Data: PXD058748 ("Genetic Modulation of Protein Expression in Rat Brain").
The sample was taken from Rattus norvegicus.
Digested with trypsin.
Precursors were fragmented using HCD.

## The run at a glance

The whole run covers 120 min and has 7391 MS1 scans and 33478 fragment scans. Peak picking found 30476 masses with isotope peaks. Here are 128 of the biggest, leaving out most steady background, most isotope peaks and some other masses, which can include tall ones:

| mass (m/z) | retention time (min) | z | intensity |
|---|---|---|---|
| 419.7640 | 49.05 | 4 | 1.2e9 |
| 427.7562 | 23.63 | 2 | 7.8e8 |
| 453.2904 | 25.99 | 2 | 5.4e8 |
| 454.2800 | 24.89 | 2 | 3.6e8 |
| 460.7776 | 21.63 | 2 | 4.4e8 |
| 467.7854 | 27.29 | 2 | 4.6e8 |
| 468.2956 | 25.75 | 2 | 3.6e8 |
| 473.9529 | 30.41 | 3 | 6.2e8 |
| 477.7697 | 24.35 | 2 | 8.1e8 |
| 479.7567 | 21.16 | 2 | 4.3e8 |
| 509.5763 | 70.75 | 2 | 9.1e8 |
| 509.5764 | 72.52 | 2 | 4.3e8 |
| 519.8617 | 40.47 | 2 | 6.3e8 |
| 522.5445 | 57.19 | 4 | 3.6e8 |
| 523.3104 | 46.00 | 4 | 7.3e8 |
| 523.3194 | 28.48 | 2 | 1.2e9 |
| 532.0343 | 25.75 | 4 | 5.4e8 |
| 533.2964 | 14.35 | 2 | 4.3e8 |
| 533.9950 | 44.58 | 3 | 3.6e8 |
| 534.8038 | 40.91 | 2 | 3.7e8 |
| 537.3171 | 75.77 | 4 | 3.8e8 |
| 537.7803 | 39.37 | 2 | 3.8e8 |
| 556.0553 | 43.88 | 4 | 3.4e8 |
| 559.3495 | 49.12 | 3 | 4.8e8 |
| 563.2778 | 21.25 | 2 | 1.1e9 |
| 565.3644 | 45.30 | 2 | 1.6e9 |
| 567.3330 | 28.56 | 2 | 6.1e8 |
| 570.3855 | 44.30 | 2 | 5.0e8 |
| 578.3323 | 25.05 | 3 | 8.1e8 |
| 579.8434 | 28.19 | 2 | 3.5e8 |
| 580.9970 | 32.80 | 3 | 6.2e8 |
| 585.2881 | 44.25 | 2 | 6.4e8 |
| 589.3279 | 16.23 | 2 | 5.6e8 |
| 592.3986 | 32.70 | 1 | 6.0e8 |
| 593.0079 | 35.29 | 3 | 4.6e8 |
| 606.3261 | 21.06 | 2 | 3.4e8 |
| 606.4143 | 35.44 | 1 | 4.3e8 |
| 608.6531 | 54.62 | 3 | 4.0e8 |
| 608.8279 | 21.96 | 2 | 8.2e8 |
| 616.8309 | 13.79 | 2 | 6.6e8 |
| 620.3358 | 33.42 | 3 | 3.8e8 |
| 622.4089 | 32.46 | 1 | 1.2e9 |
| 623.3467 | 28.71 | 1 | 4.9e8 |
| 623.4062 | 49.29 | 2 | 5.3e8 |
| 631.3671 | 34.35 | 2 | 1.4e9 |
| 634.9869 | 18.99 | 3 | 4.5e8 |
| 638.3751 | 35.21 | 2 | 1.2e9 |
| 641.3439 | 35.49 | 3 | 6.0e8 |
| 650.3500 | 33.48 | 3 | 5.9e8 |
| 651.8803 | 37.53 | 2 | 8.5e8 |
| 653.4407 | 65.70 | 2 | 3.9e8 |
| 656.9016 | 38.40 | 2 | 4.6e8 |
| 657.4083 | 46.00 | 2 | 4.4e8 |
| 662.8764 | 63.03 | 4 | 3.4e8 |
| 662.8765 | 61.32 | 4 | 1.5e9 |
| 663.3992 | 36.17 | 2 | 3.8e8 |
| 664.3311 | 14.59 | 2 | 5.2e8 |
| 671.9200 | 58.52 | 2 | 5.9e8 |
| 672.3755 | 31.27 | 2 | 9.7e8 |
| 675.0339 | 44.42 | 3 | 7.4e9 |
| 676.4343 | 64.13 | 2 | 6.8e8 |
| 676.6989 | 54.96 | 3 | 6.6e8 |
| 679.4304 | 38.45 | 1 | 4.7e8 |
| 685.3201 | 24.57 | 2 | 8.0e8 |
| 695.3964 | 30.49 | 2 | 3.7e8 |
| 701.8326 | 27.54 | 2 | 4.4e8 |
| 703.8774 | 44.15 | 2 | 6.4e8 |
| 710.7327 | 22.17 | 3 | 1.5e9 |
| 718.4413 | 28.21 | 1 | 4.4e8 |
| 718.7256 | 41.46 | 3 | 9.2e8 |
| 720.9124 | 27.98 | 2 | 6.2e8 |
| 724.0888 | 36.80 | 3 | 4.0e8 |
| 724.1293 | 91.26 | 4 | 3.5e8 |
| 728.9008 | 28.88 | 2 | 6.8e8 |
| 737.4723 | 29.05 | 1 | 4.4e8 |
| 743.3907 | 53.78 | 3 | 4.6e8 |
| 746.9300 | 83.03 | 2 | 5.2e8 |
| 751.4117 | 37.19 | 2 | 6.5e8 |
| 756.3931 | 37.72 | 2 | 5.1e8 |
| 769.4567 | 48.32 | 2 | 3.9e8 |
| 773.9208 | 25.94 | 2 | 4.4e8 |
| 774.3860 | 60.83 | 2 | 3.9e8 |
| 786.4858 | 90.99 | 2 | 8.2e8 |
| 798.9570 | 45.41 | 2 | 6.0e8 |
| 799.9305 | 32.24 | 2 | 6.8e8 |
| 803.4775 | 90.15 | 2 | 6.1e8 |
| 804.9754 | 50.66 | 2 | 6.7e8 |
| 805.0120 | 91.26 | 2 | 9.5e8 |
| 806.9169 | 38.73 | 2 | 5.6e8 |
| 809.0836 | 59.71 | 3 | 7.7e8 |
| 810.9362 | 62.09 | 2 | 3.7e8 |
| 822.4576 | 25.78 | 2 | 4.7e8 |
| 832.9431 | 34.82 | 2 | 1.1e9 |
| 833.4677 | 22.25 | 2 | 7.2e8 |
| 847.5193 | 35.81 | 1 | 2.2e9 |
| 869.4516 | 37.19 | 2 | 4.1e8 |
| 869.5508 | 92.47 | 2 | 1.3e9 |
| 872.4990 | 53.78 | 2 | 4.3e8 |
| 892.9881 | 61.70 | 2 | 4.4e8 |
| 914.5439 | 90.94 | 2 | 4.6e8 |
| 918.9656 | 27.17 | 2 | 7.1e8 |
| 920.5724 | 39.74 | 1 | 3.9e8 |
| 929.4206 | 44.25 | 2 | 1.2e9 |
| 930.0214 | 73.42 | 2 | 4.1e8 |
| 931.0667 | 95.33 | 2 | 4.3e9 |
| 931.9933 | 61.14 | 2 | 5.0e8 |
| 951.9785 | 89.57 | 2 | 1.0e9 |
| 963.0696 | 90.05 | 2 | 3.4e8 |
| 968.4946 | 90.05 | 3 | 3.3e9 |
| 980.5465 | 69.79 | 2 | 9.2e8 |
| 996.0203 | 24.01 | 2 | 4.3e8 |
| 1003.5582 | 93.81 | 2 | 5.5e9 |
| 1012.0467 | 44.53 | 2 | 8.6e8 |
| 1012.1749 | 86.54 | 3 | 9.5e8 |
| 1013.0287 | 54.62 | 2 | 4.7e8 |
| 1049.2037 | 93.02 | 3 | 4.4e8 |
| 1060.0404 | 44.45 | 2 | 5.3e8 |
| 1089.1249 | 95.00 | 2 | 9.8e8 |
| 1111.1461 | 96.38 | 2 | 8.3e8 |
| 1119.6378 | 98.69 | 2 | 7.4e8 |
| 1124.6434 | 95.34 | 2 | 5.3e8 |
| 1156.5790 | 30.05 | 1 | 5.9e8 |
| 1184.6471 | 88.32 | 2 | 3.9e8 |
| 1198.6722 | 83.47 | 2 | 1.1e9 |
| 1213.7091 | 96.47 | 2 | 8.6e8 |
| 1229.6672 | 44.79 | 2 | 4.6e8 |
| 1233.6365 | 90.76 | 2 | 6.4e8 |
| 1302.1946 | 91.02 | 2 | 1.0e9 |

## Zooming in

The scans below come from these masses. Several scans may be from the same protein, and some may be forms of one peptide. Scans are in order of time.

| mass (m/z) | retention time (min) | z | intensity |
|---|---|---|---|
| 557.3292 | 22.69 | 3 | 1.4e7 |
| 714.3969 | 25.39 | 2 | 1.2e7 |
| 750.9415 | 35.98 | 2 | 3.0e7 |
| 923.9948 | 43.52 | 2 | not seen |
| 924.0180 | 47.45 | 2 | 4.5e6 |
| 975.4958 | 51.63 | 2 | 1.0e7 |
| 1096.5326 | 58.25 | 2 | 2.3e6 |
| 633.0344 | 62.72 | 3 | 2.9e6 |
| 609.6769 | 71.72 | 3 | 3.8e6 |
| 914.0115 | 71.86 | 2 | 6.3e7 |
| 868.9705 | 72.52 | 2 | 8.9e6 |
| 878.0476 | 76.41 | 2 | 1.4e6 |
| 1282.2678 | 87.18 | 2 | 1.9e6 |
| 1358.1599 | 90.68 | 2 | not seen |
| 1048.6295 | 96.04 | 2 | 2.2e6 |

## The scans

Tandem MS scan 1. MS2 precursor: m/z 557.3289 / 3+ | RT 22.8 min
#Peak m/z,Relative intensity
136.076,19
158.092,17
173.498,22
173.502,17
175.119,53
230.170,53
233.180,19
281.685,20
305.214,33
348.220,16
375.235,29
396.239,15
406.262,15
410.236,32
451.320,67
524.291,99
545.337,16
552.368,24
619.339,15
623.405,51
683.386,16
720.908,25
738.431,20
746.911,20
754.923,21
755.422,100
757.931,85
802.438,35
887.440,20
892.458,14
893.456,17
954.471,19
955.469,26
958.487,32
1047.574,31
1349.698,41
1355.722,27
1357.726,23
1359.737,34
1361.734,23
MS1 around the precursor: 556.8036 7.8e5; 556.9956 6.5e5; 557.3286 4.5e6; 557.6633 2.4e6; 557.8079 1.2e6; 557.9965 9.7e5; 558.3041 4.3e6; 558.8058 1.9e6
Fragment assignments: 451.320 y1 +K[TMTpro], 552.368 y2 +T, 623.405 y3 +A, 738.431 y4 +D, 406.262 b1 +[TMTpro]-T, 281.685 b2++ +R, 410.236 b4++ +QE, 1047.574 b6 +LD, 524.291 b6++, 545.337 b2-NH3, 802.438 b4-NH3, 305.214 cleaved tag
Candidates:
1. [TMTpro]-TRQELDATK[TMTpro] | high, 99%
From: ERC protein 2 (Erc2, Q8K3M6)

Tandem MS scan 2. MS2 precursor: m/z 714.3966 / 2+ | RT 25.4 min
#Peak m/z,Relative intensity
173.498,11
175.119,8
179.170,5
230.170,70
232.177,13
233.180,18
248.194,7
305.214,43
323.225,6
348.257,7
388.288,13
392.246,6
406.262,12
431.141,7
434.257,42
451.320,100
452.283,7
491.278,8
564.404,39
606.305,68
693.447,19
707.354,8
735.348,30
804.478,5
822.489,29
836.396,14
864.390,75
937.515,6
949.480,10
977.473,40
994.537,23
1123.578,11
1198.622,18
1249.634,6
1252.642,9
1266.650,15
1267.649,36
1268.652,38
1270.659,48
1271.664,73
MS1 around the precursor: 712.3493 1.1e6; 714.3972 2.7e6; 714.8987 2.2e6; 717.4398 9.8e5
Fragment assignments: 451.320 y1 +K[TMTpro], 564.404 y2 +I, 693.447 y3 +E, 822.489 y4 +E, 937.515 y5 +D, 994.537 y6 +G, 434.257 b1 +[TMTpro]-E, 491.278 b2 +G, 606.305 b3 +D, 735.348 b4 +E, 864.390 b5 +E, 977.473 b6 +I, 804.478 y4-H2O, 406.262 a1, 707.354 a4, 836.396 a5, 949.480 a6, 431.141 internal GDEE, 305.214 cleaved tag
Candidates:
1. [TMTpro]-EGDEEIK[TMTpro] | high, 99%
From: Rho guanine nucleotide exchange factor 33 (Arhgef33, A0ABK0L5X8)

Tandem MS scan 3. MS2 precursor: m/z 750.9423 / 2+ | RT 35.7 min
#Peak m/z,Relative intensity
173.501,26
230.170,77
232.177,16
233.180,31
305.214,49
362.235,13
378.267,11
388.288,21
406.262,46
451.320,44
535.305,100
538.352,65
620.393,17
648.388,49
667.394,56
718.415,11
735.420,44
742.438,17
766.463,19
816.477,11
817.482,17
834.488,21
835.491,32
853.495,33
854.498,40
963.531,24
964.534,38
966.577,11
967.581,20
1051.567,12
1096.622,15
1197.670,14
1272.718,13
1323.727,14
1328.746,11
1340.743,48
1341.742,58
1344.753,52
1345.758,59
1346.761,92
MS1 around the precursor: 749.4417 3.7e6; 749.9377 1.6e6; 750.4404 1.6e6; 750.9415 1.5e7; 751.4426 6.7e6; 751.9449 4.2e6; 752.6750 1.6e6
Fragment assignments: 451.320 y1 +K[TMTpro], 538.352 y2 +S, 667.394 y3 +E, 766.463 y4 +V, 853.495 y5 +S, 966.577 y6 +I, 406.262 b1 +[TMTpro]-T, 535.305 b2 +E, 648.388 b3 +I, 735.420 b4 +S, 834.488 b5 +V, 963.531 b6 +E, 835.491 y5-H2O, 816.477 b5-H2O, 378.267 a1, 620.393 a3, 305.214 cleaved tag
Candidates:
1. [TMTpro]-TEISVESK[TMTpro] | high, 99%
From: Twinfilin actin-binding protein 2 (Twf2, A0A8I6A2H9)

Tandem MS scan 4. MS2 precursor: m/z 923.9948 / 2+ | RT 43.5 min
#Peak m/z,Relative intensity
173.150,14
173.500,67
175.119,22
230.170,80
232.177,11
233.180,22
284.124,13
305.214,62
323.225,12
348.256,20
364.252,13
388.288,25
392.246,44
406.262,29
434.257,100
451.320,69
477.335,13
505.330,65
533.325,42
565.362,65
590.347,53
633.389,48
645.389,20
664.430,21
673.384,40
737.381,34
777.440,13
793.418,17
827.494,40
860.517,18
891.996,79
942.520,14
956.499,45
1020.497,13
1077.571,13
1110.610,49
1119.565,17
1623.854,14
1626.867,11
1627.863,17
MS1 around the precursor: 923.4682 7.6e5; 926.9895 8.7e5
Fragment assignments: 451.320 y1 +K[TMTpro], 565.362 y2 +N, 664.430 y3 +V, 827.494 y4 +Y, 942.520 y5 +D, 1110.610 y7 +PA, 434.257 b1 +[TMTpro]-E, 533.325 b2 +V, 590.347 b3 +G, 737.381 b4 +M[Oxidation], 1020.497 b7 +PAD, 673.384 b4-CH4SO, 956.499 b7-CH4SO, 1119.565 b8-CH4SO, 406.262 a1, 505.330 a2, 891.996 precursor-CH4SO++, 284.124 internal PAD, 305.214 cleaved tag
Candidates:
1. [TMTpro]-EVGM[Oxidation]PADYVNK[TMTpro] | high, 99%
From: Cullin-5 (Cul5, Q9JJ31)

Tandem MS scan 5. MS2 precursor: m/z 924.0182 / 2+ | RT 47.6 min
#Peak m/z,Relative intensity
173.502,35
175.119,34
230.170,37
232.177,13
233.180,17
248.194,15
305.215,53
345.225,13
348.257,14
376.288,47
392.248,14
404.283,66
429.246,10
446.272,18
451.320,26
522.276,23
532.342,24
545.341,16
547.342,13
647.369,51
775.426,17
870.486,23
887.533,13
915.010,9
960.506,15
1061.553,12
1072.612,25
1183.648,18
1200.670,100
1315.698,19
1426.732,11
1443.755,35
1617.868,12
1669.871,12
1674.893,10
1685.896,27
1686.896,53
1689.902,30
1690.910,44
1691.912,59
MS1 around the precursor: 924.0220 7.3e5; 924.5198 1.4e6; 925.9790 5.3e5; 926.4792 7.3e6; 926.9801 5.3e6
Fragment assignments: 175.119 y1 +R, 345.225 y3 +GL, 446.272 y4 +T, 545.341 y5 +V, 887.533 y8 +TLQ, 1072.612 y10 +GQ, 1200.670 y11 +Q, 1315.698 y12 +D, 1443.755 y13 +Q, 404.283 b1 +[TMTpro]-V, 532.342 b2 +Q, 647.369 b3 +D, 775.426 b4 +Q, 960.506 b6 +GQ, 1061.553 b7 +T, 429.246 y4-NH3, 1183.648 y11-NH3, 1426.732 y13-NH3, 376.288 a1, 915.010 precursor-H2O++, 305.215 cleaved tag
Candidates:
1. [TMTpro]-VQDQGQTLQVTGLR | high, 99%
From: Aldehyde dehydrogenase family 16 member A1 (Aldh16a1, Q3T1L0)

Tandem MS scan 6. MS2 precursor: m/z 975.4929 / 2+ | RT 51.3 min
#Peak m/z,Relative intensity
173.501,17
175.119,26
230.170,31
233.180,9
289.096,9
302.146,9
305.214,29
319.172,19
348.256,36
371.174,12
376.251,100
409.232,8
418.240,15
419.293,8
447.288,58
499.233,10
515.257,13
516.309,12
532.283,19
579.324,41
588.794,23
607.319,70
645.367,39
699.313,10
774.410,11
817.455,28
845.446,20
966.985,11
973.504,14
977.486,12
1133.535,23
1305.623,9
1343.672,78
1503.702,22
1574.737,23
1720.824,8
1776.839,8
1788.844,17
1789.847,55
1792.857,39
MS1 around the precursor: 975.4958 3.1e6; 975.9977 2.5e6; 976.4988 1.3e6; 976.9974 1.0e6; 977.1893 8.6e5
Fragment assignments: 175.119 y1 +R, 319.172 y3 +GS, 418.240 y4 +V, 532.283 y5 +N, 645.367 y6 +L, 774.410 y7 +E, 845.446 y8 +A, 973.504 y9 +Q, 1133.535 y10 +C[Carbamidomethyl], 1343.672 y12 +PL, 1503.702 y13 +C[Carbamidomethyl], 1574.737 y14 +A, 376.251 b1 +[TMTpro]-A, 447.288 b2 +A, 607.319 b3 +C[Carbamidomethyl], 817.455 b5 +PL, 977.486 b6 +C[Carbamidomethyl], 1305.623 b9 +QAE, 302.146 y3-NH3, 515.257 y5-NH3, 348.256 a1, 419.293 a2, 579.324 a3, 966.985 precursor-NH3++, 289.096 internal C[Carbamidomethyl]Q, 371.174 internal C[Carbamidomethyl]PL, 499.233 internal PLC[Carbamidomethyl]Q, 699.313 internal PLC[Carbamidomethyl]QAE, 305.214 cleaved tag
Candidates:
1. [TMTpro]-AAC[Carbamidomethyl]PLC[Carbamidomethyl]QAELNVGSR | high, 99%
From: Protein bassoon (Bsn, O88778)

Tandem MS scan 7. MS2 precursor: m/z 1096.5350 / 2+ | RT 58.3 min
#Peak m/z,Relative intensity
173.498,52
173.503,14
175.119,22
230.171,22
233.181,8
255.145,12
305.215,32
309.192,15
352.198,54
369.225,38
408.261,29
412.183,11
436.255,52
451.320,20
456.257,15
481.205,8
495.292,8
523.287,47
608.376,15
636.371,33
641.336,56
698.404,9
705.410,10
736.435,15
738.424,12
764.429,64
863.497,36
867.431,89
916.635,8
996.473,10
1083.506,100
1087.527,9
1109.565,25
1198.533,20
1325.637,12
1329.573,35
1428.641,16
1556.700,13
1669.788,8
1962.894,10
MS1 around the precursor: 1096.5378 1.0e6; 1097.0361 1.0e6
Fragment assignments: 175.119 y1 +R, 369.225 y3 +PP, 456.257 y4 +S, 641.336 y6 +GQ, 867.431 y8 +PE, 996.473 y9 +E, 1083.506 y10 +S, 1198.533 y11 +D, 1329.573 y12 +M, 1428.641 y13 +V, 1556.700 y14 +Q, 1669.788 y15 +L, 436.255 b1 +[TMTpro]-M, 523.287 b2 +S, 636.371 b3 +L, 764.429 b4 +Q, 863.497 b5 +V, 1109.565 b7 +MD, 1325.637 b9 +SE, 255.145 y2-NH3, 352.198 y3-NH3, 408.261 a1, 495.292 a2, 608.376 a3, 736.435 a4, 1087.527 precursor-H2O++, 412.183 internal PEGQ, 305.215 cleaved tag
Candidates:
1. [TMTpro]-MSLQVMDSEPEGQSPPR | high, 99%
From: Phospholipid phosphatase-related protein type 4 (Plppr4, Q7TMB7)

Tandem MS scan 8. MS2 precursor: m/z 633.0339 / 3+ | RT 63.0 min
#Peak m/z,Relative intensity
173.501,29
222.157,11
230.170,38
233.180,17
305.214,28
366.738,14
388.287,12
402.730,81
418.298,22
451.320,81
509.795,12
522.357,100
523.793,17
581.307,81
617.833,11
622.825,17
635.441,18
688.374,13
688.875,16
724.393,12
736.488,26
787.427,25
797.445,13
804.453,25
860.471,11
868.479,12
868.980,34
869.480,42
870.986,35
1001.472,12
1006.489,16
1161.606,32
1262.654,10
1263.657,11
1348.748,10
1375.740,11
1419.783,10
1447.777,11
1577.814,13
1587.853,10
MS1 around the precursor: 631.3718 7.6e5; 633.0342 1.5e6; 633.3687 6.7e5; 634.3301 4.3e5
Fragment assignments: 451.320 y1 +K[TMTpro], 522.357 y2 +A, 635.441 y3 +L, 736.488 y4 +T, 418.298 b1 +[TMTpro]-I, 804.453 b4 +RDD, 402.730 b4++, 523.793 b6++ +LE, 1161.606 b7 +D, 581.307 b7++, 1262.654 b8 +T, 1375.740 b9 +L, 688.374 b9++, 787.427 b4-NH3, 622.825 b8-H2O++, 305.214 cleaved tag, 688.875 b9++ isotope, 1263.657 b8 isotope
Candidates:
1. [TMTpro]-IRDDLEDTLAK[TMTpro] | high, 99%
From: A-kinase anchoring protein 9 (Akap9, A0A0G2K548)

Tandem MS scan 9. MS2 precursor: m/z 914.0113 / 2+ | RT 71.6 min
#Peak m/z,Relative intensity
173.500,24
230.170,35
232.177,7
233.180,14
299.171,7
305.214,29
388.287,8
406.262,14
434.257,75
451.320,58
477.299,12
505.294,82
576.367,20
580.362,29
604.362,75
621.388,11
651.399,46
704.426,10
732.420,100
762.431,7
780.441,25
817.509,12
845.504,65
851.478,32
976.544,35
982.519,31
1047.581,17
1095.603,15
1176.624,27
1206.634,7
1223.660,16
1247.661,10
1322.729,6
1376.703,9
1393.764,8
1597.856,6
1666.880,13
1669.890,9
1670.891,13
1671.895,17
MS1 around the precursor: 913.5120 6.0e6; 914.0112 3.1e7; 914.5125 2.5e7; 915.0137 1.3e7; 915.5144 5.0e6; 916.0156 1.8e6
Fragment assignments: 451.320 y1 +K[TMTpro], 580.362 y2 +E, 651.399 y3 +A, 780.441 y4 +E, 851.478 y5 +A, 982.519 y6 +M, 1095.603 y7 +L, 1223.660 y8 +Q, 1322.729 y9 +V, 1393.764 y10 +A, 434.257 b1 +[TMTpro]-E, 505.294 b2 +A, 604.362 b3 +V, 732.420 b4 +Q, 845.504 b5 +L, 976.544 b6 +M, 1047.581 b7 +A, 1176.624 b8 +E, 1247.661 b9 +A, 1376.703 b10 +E, 762.431 y4-H2O, 1206.634 y8-NH3, 406.262 a1, 477.299 a2, 576.367 a3, 704.426 a4, 817.509 a5, 299.171 internal AVQ, 305.214 cleaved tag
Candidates:
1. [TMTpro]-EAVQLMAEAEK[TMTpro] | high, 99%
From: Beta-soluble NSF attachment protein (Napb, P85969)

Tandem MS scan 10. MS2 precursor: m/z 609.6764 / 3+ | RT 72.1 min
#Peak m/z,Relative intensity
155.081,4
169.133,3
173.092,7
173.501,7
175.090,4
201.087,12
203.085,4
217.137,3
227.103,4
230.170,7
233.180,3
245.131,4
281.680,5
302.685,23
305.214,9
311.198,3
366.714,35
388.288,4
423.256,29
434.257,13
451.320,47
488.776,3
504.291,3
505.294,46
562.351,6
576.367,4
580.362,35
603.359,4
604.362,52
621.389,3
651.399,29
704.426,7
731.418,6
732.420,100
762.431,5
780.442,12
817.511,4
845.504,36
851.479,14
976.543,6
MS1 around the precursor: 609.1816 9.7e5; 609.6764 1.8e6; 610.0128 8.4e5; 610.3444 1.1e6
Same neutral mass as scan 9, in a different charge state. Recurring here: that scan's b4, b5, b6, y1, y2, y3, y4 and y5.
Fragment assignments: 451.320 y1 +K[TMTpro], 580.362 y2 +E, 651.399 y3 +A, 780.442 y4 +E, 851.479 y5 +A, 434.257 b1 +[TMTpro]-E, 505.294 b2 +A, 604.362 b3 +V, 732.420 b4 +Q, 845.504 b5 +L, 976.543 b6 +M, 562.351 y2-H2O, 281.680 y2-H2O++, 762.431 y4-H2O, 576.367 a3, 704.426 a4, 817.511 a5, 173.092 internal AE-CO, 175.090 internal MA-CO, 201.087 internal AE, 203.085 internal MA, 217.137 internal LM-CO, 245.131 internal LM, 305.214 cleaved tag
Candidates:
1. [TMTpro]-EAVQLMAEAEK[TMTpro] | high, 99%
From: Beta-soluble NSF attachment protein (Napb, P85969)

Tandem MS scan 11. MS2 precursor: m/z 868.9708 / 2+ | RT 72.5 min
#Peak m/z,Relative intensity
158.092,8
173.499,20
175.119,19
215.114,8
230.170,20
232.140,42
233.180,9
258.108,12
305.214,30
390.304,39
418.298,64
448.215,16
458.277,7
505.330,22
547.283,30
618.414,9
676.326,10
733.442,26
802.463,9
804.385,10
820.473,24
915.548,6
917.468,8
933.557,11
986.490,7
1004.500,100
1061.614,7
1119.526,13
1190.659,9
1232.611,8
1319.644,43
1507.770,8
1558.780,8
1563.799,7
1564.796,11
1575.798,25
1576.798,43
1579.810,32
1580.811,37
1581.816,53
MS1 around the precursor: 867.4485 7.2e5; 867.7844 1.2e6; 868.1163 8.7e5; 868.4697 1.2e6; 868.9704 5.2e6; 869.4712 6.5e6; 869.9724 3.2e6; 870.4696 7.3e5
Fragment assignments: 175.119 y1 +R, 232.140 y2 +G, 448.215 y4 +SE, 547.283 y5 +V, 676.326 y6 +E, 804.385 y7 +Q, 917.468 y8 +I, 1004.500 y9 +S, 1119.526 y10 +D, 1232.611 y11 +I, 1319.644 y12 +S, 418.298 b1 +[TMTpro]-I, 505.330 b2 +S, 618.414 b3 +I, 733.442 b4 +D, 820.473 b5 +S, 933.557 b6 +I, 1061.614 b7 +Q, 1190.659 b8 +E, 158.092 y1-NH3, 215.114 y2-NH3, 986.490 y9-H2O, 802.463 b5-H2O, 915.548 b6-H2O, 390.304 a1, 258.108 internal QE, 305.214 cleaved tag
Candidates:
1. [TMTpro]-ISIDSIQEVSEGR | high, 99%
From: Phosphoinositide phospholipase C (Plch2, A0A8I6GLE1)

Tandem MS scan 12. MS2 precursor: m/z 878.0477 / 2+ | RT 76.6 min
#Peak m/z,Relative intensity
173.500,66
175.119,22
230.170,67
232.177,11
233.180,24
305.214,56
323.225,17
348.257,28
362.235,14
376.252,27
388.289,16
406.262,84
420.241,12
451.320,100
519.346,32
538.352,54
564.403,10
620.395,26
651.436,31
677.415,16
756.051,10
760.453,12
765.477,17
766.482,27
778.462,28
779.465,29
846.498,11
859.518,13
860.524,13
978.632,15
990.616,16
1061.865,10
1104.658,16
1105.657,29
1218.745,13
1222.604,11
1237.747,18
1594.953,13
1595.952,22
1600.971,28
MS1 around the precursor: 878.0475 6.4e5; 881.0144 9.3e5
Fragment assignments: 451.320 y1 +K[TMTpro], 538.352 y2 +S, 651.436 y3 +I, 765.477 y4 +N, 406.262 b1 +[TMTpro]-T, 519.346 b2 +I, 620.395 b3 +T, 677.415 b4 +G, 778.462 b5 +T, 990.616 b7 +VL, 1104.658 b8 +N, 1218.745 y9-H2O, 760.453 b5-H2O, 859.518 b6-H2O, 305.214 cleaved tag, 860.524 b6-H2O isotope
Candidates:
1. [TMTpro]-TITGTVLNISK[TMTpro] | high, 99%
From: Ribosomal L1 domain-containing protein 1 (Rsl1d1, Q7TQ86)

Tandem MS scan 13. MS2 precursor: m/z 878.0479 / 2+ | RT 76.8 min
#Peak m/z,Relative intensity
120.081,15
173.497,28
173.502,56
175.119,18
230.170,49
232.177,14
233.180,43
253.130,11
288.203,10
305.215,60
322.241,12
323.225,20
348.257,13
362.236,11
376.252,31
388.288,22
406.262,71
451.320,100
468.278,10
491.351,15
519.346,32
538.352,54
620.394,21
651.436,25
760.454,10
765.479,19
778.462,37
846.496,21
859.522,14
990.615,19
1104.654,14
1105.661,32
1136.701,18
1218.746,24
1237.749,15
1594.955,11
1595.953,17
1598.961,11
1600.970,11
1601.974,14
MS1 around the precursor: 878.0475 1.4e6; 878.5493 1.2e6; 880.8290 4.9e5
The same precursor as scan 12 and at about the same time. The peaks in common include scan 12's b3, b5, b7, b8, y1, y2, y3 and y4.
Fragment assignments: 451.320 y1 +K[TMTpro], 538.352 y2 +S, 651.436 y3 +I, 765.479 y4 +N, 406.262 b1 +[TMTpro]-T, 519.346 b2 +I, 620.394 b3 +T, 778.462 b5 +GT, 990.615 b7 +VL, 1104.654 b8 +N, 1218.746 y9-H2O, 760.454 b5-H2O, 859.522 b6-H2O, 491.351 a2, 305.215 cleaved tag
Candidates:
1. [TMTpro]-TITGTVLNISK[TMTpro] | high, 99%
From: Ribosomal L1 domain-containing protein 1 (Rsl1d1, Q7TQ86)

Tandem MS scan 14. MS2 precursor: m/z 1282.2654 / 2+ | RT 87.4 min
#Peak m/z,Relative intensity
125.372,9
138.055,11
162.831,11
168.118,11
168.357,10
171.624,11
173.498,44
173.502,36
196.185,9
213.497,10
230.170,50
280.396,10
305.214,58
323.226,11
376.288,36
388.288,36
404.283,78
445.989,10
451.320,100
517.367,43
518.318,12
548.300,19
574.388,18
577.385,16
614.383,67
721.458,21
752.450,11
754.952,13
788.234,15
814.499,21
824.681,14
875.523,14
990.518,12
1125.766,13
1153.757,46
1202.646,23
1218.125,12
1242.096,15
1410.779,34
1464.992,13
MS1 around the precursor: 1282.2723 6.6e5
Fragment assignments: 451.320 y1 +K[TMTpro], 614.383 y2 +Y, 814.499 y4 +TV, 1410.779 y9, 404.283 b1 +[TMTpro]-V, 517.367 b2 +I, 574.388 b3 +G, 721.458 b4 +F, 1153.757 b5 +K[TMTpro], 754.952 b8++ +PEE, 875.523 b10++ +IQ, 376.288 a1, 1125.766 a5, 305.214 cleaved tag
Candidates:
1. [TMTpro]-VIGFK[TMTpro]PEEIQTVYK[TMTpro] | high, 99%
From: Unconventional myosin-Id (Myo1d, Q63357)

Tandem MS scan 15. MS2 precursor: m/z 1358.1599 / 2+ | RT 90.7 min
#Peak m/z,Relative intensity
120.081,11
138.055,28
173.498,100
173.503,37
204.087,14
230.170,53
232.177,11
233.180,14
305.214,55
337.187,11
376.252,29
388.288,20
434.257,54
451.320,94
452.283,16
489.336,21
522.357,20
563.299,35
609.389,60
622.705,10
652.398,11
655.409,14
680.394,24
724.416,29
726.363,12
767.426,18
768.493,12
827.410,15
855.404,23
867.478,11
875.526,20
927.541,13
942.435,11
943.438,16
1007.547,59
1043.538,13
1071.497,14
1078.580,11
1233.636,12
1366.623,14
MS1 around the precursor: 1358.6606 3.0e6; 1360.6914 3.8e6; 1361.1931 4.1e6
Fragment assignments: 451.320 y1 +K[TMTpro], 522.357 y2 +A, 609.389 y3 +S, 724.416 y4 +D, 1007.547 y6 +PW, 1078.580 y7 +A, 434.257 b1 +[TMTpro]-E, 563.299 b2 +E, 726.363 b3 +Y, 855.404 b4 +E, 942.435 b5 +S, 1071.497 b6-H2O, 827.410 a4, 120.081 Imm-F, 305.214 cleaved tag
Candidates:
1. [TMTpro]-EEYESFFEGQSAPWDSAK[TMTpro] | high, 99%
From: protein-tyrosine-phosphatase (Ptprm, A0A0G2K8V0)

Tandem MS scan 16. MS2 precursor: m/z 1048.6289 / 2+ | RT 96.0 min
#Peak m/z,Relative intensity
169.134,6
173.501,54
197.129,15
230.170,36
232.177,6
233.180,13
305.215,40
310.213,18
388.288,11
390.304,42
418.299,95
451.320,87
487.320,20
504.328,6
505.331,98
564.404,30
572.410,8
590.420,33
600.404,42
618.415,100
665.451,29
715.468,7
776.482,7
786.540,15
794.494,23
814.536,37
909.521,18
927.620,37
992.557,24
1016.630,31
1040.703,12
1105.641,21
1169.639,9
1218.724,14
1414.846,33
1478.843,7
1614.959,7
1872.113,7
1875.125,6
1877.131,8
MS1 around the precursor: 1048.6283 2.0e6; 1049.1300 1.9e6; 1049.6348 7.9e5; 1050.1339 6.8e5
Fragment assignments: 451.320 y1 +K[TMTpro], 564.404 y2 +L, 665.451 y3 +T, 794.494 y4 +E, 909.521 y5 +D, 1169.639 y7 +LM[Oxidation], 1478.843 y10 +PVI, 418.299 b1 +[TMTpro]-I, 505.331 b2 +S, 618.415 b3 +L, 715.468 b4 +P, 814.536 b5 +V, 927.620 b6 +I, 1040.703 b7 +L, 776.482 y4-H2O, 992.557 y6-CH4SO, 1105.641 y7-CH4SO, 1218.724 y8-CH4SO, 1414.846 y10-CH4SO, 1614.959 y12-CH4SO, 487.320 b2-H2O, 600.404 b3-H2O, 390.304 a1, 590.420 a3, 786.540 a5, 1016.630 precursor-CH4SO++, 169.134 internal PV-CO, 197.129 internal PV, 310.213 internal LPV, 305.215 cleaved tag
Candidates:
1. [TMTpro]-ISLPVILM[Oxidation]DETLK[TMTpro] | high, 99%
From: Sarcoplasmic/endoplasmic reticulum calcium ATPase 2 (Atp2a2, P11507)

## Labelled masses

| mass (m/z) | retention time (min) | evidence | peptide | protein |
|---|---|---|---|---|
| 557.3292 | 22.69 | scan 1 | [TMTpro]-TRQELDATK[TMTpro] | Erc2 |
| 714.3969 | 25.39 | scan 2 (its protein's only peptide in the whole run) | [TMTpro]-EGDEEIK[TMTpro] | Arhgef33 (rests on one peptide) |
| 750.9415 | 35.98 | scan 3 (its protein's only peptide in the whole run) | [TMTpro]-TEISVESK[TMTpro] | Twf2 (rests on one peptide) |
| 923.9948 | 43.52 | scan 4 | [TMTpro]-EVGM[Oxidation]PADYVNK[TMTpro] | Cul5 |
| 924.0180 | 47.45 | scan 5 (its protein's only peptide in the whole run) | [TMTpro]-VQDQGQTLQVTGLR | Aldh16a1 (rests on one peptide) |
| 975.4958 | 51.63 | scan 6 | [TMTpro]-AAC[Carbamidomethyl]PLC[Carbamidomethyl]QAELNVGSR | Bsn |
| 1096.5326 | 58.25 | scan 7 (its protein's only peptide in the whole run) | [TMTpro]-MSLQVMDSEPEGQSPPR | Plppr4 (rests on one peptide) |
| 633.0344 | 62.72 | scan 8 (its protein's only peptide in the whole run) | [TMTpro]-IRDDLEDTLAK[TMTpro] | Akap9 (rests on one peptide) |
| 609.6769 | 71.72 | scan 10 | [TMTpro]-EAVQLMAEAEK[TMTpro] | Napb |
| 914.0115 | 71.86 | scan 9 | [TMTpro]-EAVQLMAEAEK[TMTpro] | Napb |
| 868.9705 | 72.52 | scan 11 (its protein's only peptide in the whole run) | [TMTpro]-ISIDSIQEVSEGR | Plch2 (rests on one peptide) |
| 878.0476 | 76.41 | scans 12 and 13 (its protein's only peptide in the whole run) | [TMTpro]-TITGTVLNISK[TMTpro] | Rsl1d1 (rests on one peptide) |
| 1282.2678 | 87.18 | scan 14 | [TMTpro]-VIGFK[TMTpro]PEEIQTVYK[TMTpro] | Myo1d |
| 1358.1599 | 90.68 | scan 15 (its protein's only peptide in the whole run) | [TMTpro]-EEYESFFEGQSAPWDSAK[TMTpro] | Ptprm (rests on one peptide) |
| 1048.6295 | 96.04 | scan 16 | [TMTpro]-ISLPVILM[Oxidation]DETLK[TMTpro] | Atp2a2 |